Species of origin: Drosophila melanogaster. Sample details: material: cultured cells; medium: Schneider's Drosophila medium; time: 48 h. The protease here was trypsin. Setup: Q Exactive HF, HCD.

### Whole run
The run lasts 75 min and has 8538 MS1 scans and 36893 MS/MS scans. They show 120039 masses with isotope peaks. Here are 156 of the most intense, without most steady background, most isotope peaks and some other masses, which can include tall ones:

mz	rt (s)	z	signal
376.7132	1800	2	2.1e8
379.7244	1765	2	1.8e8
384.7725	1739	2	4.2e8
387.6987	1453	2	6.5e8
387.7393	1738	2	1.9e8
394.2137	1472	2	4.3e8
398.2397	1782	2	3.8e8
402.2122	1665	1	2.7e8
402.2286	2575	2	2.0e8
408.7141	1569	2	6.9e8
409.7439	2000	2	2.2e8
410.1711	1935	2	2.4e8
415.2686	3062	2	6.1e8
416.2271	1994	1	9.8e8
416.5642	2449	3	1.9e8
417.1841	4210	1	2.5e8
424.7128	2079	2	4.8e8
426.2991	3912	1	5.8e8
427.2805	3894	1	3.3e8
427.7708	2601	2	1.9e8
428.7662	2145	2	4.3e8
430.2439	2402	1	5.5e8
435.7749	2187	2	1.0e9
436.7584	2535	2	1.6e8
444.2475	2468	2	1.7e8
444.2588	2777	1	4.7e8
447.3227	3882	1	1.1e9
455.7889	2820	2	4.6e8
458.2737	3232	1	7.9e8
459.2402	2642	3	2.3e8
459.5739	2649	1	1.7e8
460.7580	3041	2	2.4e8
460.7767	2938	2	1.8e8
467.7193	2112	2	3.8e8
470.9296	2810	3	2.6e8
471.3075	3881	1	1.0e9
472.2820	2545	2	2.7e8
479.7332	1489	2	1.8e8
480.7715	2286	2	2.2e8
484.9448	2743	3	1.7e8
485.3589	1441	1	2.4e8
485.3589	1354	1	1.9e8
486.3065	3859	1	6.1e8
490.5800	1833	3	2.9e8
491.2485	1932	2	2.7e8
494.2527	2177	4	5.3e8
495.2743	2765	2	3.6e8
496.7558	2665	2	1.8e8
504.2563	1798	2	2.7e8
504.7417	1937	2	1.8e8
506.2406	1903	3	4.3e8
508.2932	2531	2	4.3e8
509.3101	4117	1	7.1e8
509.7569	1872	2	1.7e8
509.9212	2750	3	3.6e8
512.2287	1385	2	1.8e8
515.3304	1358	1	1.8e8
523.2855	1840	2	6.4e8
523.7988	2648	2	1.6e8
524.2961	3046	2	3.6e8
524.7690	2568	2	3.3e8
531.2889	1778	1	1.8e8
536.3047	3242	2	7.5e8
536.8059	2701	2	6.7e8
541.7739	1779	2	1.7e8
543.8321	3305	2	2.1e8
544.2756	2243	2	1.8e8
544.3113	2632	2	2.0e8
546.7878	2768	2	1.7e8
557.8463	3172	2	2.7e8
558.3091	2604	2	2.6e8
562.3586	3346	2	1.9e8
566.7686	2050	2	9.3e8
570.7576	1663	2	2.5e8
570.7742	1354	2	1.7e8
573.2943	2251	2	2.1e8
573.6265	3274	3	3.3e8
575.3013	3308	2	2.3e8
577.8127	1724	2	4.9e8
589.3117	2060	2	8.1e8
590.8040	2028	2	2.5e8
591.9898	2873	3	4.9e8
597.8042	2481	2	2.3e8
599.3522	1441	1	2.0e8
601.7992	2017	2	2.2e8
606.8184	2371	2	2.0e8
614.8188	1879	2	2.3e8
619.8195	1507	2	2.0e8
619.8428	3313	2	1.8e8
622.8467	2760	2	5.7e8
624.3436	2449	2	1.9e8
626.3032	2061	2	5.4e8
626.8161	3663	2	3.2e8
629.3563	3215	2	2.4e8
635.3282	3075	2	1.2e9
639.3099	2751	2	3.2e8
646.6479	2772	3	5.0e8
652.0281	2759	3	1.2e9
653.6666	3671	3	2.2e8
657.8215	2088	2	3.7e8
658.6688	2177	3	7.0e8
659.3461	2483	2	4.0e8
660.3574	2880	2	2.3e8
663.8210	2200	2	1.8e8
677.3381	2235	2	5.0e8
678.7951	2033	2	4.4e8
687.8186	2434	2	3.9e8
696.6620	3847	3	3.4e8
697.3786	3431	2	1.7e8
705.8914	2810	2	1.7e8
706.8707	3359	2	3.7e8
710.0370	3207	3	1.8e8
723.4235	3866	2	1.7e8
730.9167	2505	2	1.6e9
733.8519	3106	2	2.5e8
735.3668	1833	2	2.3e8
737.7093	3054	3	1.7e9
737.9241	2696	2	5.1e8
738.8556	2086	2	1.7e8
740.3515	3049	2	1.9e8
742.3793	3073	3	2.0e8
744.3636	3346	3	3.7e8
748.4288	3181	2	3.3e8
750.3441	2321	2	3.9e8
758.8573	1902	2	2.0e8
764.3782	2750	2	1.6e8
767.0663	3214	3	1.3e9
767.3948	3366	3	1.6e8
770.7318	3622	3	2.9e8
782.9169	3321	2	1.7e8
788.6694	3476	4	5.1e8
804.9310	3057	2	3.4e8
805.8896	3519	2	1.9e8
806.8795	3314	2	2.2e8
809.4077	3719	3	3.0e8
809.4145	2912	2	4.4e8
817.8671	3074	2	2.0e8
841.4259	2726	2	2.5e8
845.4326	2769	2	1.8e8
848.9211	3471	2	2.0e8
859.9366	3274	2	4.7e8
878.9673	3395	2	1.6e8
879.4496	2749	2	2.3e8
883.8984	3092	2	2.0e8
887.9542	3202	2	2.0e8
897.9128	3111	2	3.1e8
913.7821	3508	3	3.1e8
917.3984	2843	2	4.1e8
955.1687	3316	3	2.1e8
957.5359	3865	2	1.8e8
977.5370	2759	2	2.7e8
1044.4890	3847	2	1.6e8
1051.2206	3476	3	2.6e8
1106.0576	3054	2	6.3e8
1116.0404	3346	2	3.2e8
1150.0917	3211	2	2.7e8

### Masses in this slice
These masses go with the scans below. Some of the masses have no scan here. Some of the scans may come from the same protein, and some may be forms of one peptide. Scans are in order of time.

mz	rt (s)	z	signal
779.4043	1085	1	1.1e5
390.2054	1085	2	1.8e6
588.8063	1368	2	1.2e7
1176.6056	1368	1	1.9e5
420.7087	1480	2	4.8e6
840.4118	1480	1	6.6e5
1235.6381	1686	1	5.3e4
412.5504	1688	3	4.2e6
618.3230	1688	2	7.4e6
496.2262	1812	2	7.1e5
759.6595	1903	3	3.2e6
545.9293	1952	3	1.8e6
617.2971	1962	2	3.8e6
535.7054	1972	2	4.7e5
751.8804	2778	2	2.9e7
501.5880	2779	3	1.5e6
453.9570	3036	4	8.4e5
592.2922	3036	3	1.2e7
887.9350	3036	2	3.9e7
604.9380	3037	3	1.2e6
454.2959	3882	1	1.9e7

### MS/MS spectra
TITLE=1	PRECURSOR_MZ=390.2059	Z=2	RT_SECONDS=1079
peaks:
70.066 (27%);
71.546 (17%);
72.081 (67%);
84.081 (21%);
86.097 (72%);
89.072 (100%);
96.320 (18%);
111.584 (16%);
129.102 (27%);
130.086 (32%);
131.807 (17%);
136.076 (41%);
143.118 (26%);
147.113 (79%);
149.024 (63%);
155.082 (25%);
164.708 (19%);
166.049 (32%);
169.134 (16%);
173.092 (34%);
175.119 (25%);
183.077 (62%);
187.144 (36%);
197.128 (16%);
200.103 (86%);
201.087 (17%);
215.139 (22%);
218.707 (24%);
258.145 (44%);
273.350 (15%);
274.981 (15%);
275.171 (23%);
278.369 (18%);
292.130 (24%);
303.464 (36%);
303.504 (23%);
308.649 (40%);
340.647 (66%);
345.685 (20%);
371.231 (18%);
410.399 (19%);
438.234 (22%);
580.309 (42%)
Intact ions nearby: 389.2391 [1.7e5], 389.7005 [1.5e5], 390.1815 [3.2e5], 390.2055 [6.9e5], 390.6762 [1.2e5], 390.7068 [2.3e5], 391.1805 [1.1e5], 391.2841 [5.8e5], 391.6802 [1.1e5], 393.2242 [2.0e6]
Matches:
  AQAAYQK	95%
Identified fragments: 147.113 y1; 275.171 y2; 438.234 y3; 580.309 y5; 200.103 b2; 129.102 y1-H2O; 130.086 y1-NH3; 258.145 y2-NH3; 183.077 b2-NH3; 84.081 immonium K-NH3; 136.076 immonium Y

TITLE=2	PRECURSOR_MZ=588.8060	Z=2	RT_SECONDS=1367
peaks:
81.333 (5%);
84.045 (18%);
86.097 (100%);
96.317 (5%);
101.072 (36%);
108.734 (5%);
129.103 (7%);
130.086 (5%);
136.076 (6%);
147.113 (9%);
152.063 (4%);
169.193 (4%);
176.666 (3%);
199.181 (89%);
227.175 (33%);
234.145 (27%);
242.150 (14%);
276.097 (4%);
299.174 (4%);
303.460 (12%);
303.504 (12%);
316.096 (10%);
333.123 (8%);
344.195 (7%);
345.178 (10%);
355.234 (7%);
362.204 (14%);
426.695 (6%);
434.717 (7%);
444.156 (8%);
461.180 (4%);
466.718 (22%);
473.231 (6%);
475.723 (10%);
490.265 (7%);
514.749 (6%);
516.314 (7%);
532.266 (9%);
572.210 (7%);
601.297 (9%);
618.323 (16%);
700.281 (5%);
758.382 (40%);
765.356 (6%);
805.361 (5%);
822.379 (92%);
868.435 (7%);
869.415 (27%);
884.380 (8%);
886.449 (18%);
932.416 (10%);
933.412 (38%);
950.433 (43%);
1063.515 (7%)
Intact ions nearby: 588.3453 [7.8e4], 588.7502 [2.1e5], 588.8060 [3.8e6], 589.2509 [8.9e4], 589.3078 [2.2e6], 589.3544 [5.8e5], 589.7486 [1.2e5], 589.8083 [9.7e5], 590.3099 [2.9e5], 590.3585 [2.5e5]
Matches:
  ILQGM[Oxidation]QQQSK	99%
Identified fragments: 147.113 y1; 234.145 y2; 362.204 y3; 490.265 y4; 618.323 y5; 765.356 y6; 822.379 y7; 950.433 y8; 475.723 y8^2+; 1063.515 y9; 532.266 y9^2+; 227.175 b2; 355.234 b3; 129.103 y1-H2O; 130.086 y1-NH3; 344.195 y3-H2O; 345.178 y3-NH3; 473.231 y4-NH3; 601.297 y5-NH3; 758.382 y7-CH4SO; 805.361 y7-NH3; 932.416 y8-H2O; 933.412 y8-NH3; 466.718 y8-H2O^2+; 199.181 a2; 242.150 internal LQ; 299.174 internal LQG; 333.123 internal QGM[Oxidation]; 461.180 internal QGM[Oxidation]Q; 84.045 immonium Q-NH3; 86.097 immonium L/I; 101.072 immonium Q

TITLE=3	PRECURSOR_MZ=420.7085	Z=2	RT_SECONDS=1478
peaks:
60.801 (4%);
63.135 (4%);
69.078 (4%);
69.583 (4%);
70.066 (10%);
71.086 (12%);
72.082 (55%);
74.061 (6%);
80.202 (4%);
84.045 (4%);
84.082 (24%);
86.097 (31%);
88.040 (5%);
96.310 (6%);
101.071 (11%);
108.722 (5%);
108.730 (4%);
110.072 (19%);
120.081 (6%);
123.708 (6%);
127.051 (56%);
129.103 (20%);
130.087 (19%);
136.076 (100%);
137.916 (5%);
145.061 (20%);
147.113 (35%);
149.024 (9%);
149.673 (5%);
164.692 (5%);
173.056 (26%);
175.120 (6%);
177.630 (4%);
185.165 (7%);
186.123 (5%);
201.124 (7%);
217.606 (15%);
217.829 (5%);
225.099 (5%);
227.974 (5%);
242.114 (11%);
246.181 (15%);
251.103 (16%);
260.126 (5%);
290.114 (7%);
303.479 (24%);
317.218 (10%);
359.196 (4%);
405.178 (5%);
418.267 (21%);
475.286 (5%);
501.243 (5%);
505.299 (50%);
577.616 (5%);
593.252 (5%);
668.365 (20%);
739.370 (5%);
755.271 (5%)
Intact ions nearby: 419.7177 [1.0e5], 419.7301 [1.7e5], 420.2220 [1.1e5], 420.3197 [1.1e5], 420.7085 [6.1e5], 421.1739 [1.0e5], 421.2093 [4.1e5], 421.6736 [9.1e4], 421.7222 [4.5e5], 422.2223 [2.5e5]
Matches:
  GDYSTAVK	99%
Identified fragments: 147.113 y1; 246.181 y2; 317.218 y3; 418.267 y4; 505.299 y5; 668.365 y6; 173.056 b2; 129.103 y1-H2O; 130.087 y1-NH3; 201.124 y4-NH3^2+; 145.061 a2; 242.114 internal STA-H2O; 251.103 internal YS; 260.126 internal STA; 359.196 internal STAV; 72.082 immonium V; 74.061 immonium T; 84.082 immonium K-NH3; 88.040 immonium D; 136.076 immonium Y

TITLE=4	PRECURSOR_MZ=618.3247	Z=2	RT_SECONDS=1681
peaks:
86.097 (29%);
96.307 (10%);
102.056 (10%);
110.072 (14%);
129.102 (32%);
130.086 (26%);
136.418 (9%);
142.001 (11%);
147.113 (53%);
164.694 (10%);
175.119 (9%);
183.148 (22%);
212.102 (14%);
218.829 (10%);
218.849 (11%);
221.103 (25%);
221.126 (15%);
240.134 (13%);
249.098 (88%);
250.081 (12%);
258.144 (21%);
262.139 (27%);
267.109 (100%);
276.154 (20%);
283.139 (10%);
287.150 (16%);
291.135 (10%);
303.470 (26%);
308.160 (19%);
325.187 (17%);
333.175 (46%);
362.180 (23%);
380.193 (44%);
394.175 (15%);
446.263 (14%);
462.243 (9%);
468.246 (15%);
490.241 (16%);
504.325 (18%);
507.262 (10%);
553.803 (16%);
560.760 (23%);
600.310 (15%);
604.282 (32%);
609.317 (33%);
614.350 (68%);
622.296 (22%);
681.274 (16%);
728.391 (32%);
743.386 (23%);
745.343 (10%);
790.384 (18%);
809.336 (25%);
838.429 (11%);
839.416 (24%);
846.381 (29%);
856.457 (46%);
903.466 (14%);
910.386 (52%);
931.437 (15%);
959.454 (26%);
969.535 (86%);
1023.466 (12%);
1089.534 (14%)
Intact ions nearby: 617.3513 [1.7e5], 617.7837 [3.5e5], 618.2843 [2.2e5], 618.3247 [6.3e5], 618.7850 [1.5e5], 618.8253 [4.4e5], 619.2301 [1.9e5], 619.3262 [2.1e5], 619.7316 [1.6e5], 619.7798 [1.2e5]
Matches:
  EHLQNPAIADK	99%
Identified fragments: 147.113 y1; 262.139 y2; 333.175 y3; 446.263 y4; 614.350 y6; 728.391 y7; 856.457 y8; 969.535 y9; 553.803 y10^2+; 267.109 b2; 380.193 b3; 622.296 b5; 790.384 b7; 903.466 b8; 1089.534 b10; 129.102 y1-H2O; 130.086 y1-NH3; 838.429 y8-H2O; 839.416 y8-NH3; 249.098 b2-H2O; 362.180 b3-H2O; 490.241 b4-H2O; 604.282 b5-H2O; 102.056 a1; 609.317 p-H2O^2+; 283.139 internal NPA; 468.246 internal PAIAD; 86.097 immonium L/I; 110.072 immonium H
Probably mixed in: NPLTQM[Oxidation]EEEK, charge 2, m/z 617.78; its peaks: 212.102 b2; 276.154 y2; 325.187 b3; 681.274 y5; 809.336 y6; 910.386 y7; 1023.466 y8

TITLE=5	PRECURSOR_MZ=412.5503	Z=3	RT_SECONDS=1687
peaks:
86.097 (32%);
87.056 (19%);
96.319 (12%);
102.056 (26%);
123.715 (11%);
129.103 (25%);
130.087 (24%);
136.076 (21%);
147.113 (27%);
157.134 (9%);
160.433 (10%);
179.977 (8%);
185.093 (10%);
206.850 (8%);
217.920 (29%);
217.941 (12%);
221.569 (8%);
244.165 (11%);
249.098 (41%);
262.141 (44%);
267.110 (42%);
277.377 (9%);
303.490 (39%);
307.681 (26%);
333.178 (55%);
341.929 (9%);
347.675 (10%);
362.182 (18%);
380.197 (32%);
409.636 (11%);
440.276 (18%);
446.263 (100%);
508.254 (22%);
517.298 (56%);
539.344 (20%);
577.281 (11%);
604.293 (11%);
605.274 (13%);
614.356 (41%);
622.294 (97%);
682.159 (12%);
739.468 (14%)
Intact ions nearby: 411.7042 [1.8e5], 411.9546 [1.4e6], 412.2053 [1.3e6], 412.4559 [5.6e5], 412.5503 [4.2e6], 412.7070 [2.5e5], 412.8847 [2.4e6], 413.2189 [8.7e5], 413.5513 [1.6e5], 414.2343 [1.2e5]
The same neutral mass as scan 4, at another charge and at about the same time. Recurring here: that scan's b2, b3, b5, y1, y2, y3, y4 and y6.
Matches:
  EHLQNPAIADK	99%
Identified fragments: 147.113 y1; 262.141 y2; 333.178 y3; 446.263 y4; 517.298 y5; 614.356 y6; 307.681 y6^2+; 267.110 b2; 380.197 b3; 508.254 b4; 622.294 b5; 129.103 y1-H2O; 130.087 y1-NH3; 249.098 b2-H2O; 362.182 b3-H2O; 604.293 b5-H2O; 605.274 b5-NH3; 102.056 a1; 86.097 immonium L/I; 87.056 immonium N

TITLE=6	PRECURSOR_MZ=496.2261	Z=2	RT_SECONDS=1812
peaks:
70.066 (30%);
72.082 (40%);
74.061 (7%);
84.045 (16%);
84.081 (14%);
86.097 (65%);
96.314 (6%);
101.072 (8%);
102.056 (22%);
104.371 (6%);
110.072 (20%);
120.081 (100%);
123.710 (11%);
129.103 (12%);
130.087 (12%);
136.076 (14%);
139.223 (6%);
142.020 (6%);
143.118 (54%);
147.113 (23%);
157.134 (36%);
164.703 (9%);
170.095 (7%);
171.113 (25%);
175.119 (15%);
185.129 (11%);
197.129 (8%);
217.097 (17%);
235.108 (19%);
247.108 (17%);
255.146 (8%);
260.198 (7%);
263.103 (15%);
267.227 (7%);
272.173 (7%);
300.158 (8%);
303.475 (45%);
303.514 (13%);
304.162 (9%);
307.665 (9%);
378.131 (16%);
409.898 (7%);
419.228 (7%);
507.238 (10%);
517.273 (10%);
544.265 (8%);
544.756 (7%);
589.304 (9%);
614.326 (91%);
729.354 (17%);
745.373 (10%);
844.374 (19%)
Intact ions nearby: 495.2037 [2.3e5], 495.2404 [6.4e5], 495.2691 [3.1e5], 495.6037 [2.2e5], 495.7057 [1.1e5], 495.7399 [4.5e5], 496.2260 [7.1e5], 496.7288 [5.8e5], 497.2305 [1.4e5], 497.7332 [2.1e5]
Matches:
  FDDPNVER	99%
Identified fragments: 175.119 y1; 304.162 y2; 517.273 y4; 614.326 y5; 307.665 y5^2+; 729.354 y6; 844.374 y7; 263.103 b2; 378.131 b3; 235.108 a2; 70.066 immonium P; 72.082 immonium V; 84.045 immonium E-H2O; 102.056 immonium E; 120.081 immonium F

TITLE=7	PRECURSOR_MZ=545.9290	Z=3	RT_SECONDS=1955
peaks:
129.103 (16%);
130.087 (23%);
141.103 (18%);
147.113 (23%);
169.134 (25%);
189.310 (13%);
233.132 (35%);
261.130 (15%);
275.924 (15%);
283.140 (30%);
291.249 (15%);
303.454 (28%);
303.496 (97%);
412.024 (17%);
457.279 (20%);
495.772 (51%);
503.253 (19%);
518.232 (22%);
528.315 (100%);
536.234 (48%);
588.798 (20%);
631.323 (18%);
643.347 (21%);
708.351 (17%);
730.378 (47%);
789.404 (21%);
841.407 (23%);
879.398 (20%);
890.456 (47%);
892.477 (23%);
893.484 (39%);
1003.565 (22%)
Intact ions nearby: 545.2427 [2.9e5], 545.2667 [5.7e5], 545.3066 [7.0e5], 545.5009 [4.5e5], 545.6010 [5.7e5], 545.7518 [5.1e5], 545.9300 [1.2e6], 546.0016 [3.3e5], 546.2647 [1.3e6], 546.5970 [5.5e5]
Matches:
  M[Oxidation]ILEQM[Oxidation]QSDPNAVK	99%
Identified fragments: 147.113 y1; 528.315 y5; 643.347 y6; 730.378 y7; 261.130 b2; 503.253 b4; 631.323 b5; 129.103 y1-H2O; 130.087 y1-NH3; 841.407 y8-NH3; 233.132 a2; 283.140 internal PNA; 518.232 internal LEQM[Oxidation]

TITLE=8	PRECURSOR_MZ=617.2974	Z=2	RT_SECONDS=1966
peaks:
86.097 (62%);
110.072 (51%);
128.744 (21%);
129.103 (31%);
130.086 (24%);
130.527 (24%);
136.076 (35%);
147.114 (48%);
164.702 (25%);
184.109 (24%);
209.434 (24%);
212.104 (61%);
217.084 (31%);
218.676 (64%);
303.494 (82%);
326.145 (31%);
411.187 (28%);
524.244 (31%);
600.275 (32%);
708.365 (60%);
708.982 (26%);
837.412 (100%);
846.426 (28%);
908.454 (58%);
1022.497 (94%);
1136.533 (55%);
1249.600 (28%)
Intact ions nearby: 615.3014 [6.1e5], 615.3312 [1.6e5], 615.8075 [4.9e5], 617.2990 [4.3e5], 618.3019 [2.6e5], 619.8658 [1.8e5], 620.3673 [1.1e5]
Matches:
  PNNAEAIEGYR	99%
Identified fragments: 524.244 y4; 708.365 y6; 837.412 y7; 908.454 y8; 1022.497 y9; 1136.533 y10; 212.104 b2; 326.145 b3; 184.109 a2; 86.097 immonium L/I; 136.076 immonium Y

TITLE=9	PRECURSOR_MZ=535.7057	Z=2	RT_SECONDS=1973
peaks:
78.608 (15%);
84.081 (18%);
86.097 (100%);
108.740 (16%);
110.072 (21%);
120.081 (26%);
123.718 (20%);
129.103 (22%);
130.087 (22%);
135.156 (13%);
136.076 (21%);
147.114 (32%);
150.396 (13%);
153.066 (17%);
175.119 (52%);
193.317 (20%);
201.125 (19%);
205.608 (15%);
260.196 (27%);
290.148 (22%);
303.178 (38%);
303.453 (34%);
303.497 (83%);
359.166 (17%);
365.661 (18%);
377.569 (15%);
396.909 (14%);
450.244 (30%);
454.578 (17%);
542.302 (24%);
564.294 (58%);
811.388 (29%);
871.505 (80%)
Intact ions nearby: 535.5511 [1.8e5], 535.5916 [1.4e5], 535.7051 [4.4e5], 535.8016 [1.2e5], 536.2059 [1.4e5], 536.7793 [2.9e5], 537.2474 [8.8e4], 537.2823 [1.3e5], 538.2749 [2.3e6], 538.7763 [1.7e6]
Matches:
  [-17.0265]-QC[+58.0055]SM[+15.9949]NFQR	90%
Identified fragments: 175.119 y1; 303.178 y2; 450.244 y3; 564.294 y4; 120.081 immonium F

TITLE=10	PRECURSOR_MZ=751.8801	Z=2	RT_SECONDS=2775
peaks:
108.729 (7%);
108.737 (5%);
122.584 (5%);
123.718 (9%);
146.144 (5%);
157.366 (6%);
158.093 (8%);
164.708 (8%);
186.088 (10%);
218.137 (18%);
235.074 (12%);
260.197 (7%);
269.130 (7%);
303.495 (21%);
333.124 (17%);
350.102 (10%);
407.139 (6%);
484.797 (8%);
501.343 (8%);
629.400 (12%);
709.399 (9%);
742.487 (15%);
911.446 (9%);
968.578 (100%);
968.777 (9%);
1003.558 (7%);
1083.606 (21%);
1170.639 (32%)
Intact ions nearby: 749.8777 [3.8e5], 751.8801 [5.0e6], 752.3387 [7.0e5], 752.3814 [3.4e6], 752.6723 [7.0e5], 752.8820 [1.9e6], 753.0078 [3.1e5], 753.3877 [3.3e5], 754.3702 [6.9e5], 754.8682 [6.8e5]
Matches:
  NAM[Oxidation]SDPEIQQILK	99%
Identified fragments: 260.197 y2; 501.343 y4; 629.400 y5; 742.487 y6; 968.578 y8; 484.797 y8^2+; 1083.606 y9; 1170.639 y10; 186.088 b2; 333.124 b3; 158.093 a2; 235.074 internal M[Oxidation]S; 350.102 internal M[Oxidation]SD

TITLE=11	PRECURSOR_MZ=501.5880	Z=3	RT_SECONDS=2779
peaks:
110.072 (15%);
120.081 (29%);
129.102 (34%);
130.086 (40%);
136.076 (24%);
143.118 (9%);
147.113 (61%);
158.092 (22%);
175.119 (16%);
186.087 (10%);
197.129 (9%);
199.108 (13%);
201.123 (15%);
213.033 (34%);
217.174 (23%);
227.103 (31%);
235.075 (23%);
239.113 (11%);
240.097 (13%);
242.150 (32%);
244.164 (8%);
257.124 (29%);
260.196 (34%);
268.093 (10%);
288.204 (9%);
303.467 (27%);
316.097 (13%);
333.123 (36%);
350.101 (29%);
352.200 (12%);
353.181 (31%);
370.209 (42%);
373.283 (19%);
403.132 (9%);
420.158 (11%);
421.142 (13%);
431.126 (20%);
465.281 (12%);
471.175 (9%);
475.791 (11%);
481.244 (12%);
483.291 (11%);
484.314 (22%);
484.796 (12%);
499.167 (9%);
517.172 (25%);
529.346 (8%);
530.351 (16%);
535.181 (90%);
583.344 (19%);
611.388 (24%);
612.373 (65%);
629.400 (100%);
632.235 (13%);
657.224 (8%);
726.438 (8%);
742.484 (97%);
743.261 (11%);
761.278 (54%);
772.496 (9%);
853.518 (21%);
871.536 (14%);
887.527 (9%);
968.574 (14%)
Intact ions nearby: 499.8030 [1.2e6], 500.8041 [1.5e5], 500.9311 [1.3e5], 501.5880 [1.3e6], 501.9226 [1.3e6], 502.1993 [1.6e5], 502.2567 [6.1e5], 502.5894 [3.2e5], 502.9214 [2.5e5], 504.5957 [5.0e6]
Same neutral mass as scan 10, at another charge and at about the same time. The peaks in common include that scan's b2, b3, y2, y5, y6, y8 and y8^2+.
Matches:
  NAM[Oxidation]SDPEIQQILK	99%
Identified fragments: 147.113 y1; 260.196 y2; 373.283 y3; 629.400 y5; 742.484 y6; 871.536 y7; 968.574 y8; 484.796 y8^2+; 186.087 b2; 333.123 b3; 420.158 b4; 535.181 b5; 632.235 b6; 761.278 b7; 129.102 y1-H2O; 130.086 y1-NH3; 484.314 y4-NH3; 612.373 y5-NH3; 853.518 y7-H2O; 475.791 y8-H2O^2+; 316.097 b3-NH3; 403.132 b4-NH3; 517.172 b5-H2O; 743.261 b7-H2O; 158.092 a2; 199.108 internal PE-CO; 227.103 internal PE; 235.075 internal M[Oxidation]S; 242.150 internal IQ; 257.124 internal QQ; 350.101 internal M[Oxidation]SD; 370.209 internal IQQ; 421.142 internal AM[Oxidation]SD; 483.291 internal IQQI

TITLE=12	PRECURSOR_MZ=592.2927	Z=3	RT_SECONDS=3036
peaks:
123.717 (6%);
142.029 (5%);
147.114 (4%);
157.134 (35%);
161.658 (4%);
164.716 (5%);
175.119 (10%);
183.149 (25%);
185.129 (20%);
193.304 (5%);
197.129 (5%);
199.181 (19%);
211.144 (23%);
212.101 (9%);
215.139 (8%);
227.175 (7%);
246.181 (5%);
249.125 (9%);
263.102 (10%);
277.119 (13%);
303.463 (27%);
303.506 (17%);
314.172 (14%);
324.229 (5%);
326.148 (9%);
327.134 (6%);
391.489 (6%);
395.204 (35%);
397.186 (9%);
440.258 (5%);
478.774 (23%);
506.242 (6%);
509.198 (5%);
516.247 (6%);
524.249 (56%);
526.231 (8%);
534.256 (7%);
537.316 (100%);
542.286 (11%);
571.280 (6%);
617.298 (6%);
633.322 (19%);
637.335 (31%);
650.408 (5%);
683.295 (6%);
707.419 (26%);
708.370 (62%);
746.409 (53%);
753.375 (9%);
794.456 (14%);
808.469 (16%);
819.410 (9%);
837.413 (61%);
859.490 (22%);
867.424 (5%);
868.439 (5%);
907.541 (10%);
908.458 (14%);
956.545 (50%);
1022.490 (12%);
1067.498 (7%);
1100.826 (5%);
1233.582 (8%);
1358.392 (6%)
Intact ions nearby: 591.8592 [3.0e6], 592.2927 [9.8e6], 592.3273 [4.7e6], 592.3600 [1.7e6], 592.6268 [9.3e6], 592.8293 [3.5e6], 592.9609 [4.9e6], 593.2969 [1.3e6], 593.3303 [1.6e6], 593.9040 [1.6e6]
Compared with scan 8, this peptide measures about 541.28 Da heavier. Recurring here: scan 8's y4, y6, y7, y8 and y9. Moved by the same mass: that scan's b2 to 753.375 (b7 here), b3 to 867.424 (b8 here).
Matches:
  ALELDPNNAEAIEGYR	99%
Identified fragments: 175.119 y1; 395.204 y3; 524.249 y4; 637.335 y5; 708.370 y6; 837.413 y7; 908.458 y8; 1022.490 y9; 1233.582 y11; 617.298 y11^2+; 185.129 b2; 314.172 b3; 542.286 b5; 753.375 b7; 867.424 b8; 1067.498 b10; 506.242 y4-H2O; 819.410 y7-H2O; 157.134 a2; 326.148 internal PNN; 397.186 internal PNNA; 526.231 internal PNNAE
Probably mixed in: LIPLLGNSEVK, charge 2, m/z 591.86; its peaks: 147.114 y1; 227.175 b2; 246.181 y2; 324.229 b3; 633.322 y6; 746.409 y7; 859.490 y8; 956.545 y9

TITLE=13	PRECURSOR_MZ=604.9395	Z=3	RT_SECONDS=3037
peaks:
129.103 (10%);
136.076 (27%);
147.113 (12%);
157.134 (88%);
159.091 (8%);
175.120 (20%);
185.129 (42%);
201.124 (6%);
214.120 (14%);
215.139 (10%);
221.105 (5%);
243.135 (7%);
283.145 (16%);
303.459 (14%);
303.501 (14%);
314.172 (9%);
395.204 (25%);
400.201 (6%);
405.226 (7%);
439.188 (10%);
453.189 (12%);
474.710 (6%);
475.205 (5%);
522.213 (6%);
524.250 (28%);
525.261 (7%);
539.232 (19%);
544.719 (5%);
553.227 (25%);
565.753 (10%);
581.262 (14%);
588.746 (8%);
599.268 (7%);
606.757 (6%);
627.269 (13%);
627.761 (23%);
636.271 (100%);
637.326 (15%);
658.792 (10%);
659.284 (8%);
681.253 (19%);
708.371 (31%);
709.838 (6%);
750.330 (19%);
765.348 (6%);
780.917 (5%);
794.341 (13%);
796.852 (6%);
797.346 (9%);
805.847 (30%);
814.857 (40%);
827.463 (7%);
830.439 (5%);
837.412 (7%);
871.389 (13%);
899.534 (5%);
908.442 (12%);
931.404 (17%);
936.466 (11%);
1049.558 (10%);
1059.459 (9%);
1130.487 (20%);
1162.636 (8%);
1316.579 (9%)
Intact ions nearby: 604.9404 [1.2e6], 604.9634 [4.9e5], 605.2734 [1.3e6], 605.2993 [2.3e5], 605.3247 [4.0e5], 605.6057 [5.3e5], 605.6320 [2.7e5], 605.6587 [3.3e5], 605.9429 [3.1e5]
Against scan 12, the neutral mass is about 37.94 Da heavier. Recurring here: that scan's b3, y1, y3, y4, y5, y6, y7 and y8.
Matches:
  ALELDPNNAEAIEGYR and a calcium ion in place of two protons (+37.947 Da), position not fixed by the fragments	90%
Identified fragments: 175.120 y1; 395.204 y3; 524.250 y4; 637.326 y5; 708.371 y6; 837.412 y7; 908.442 y8; 750.330 y13^2+; 814.857 y14^2+; 871.389 y15^2+; 581.262 y15^3+; 185.129 b2; 314.172 b3; 805.847 y14-H2O^2+; 659.284 b6-H2O; 157.134 a2; 599.268 p-NH3^3+; 215.139 internal LE-CO; 243.135 internal LE; 136.076 immonium Y

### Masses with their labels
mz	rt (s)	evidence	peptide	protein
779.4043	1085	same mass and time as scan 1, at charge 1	AQAAYQK	Stip1
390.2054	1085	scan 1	AQAAYQK	Stip1
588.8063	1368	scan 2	ILQGM[Oxidation]QQQSK	Stip1
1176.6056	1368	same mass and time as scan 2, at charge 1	ILQGM[Oxidation]QQQSK	Stip1
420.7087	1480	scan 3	GDYSTAVK	Stip1
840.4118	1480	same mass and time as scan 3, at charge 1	GDYSTAVK	Stip1
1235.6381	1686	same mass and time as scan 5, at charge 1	EHLQNPAIADK	Stip1
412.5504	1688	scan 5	EHLQNPAIADK	Stip1
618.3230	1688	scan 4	EHLQNPAIADK	Stip1
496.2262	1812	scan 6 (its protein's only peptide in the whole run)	FDDPNVER	Mgstl-RA (rests on one peptide)
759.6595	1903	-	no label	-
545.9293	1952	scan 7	M[Oxidation]ILEQM[Oxidation]QSDPNAVK	Stip1
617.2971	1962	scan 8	PNNAEAIEGYR	Stip1
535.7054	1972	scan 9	[-17.0265]-QC[+58.0055]SM[+15.9949]NFQR	Stip1
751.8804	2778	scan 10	NAM[Oxidation]SDPEIQQILK	Stip1
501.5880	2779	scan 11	NAM[Oxidation]SDPEIQQILK	Stip1
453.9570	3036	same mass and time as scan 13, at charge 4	ALELDPNNAEAIEGYR + a calcium ion in place of two protons (+37.947 Da) (site open)	Stip1
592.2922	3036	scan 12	ALELDPNNAEAIEGYR	Stip1
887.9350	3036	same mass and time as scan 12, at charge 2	ALELDPNNAEAIEGYR	Stip1
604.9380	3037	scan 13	ALELDPNNAEAIEGYR with a calcium ion in place of two protons (+37.947 Da); the site is not settled	Stip1
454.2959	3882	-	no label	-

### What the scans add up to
- Scans 1, 2, 3, 4, 5, 7, 8, 9, 10, 11, 12 and 13: 9 peptides of Stress-induced-phosphoprotein 1 (Stip1, Q9VPN5). These scans cover residues 324-331, 387-427, 435-447 and 453-477 of its 490 residues.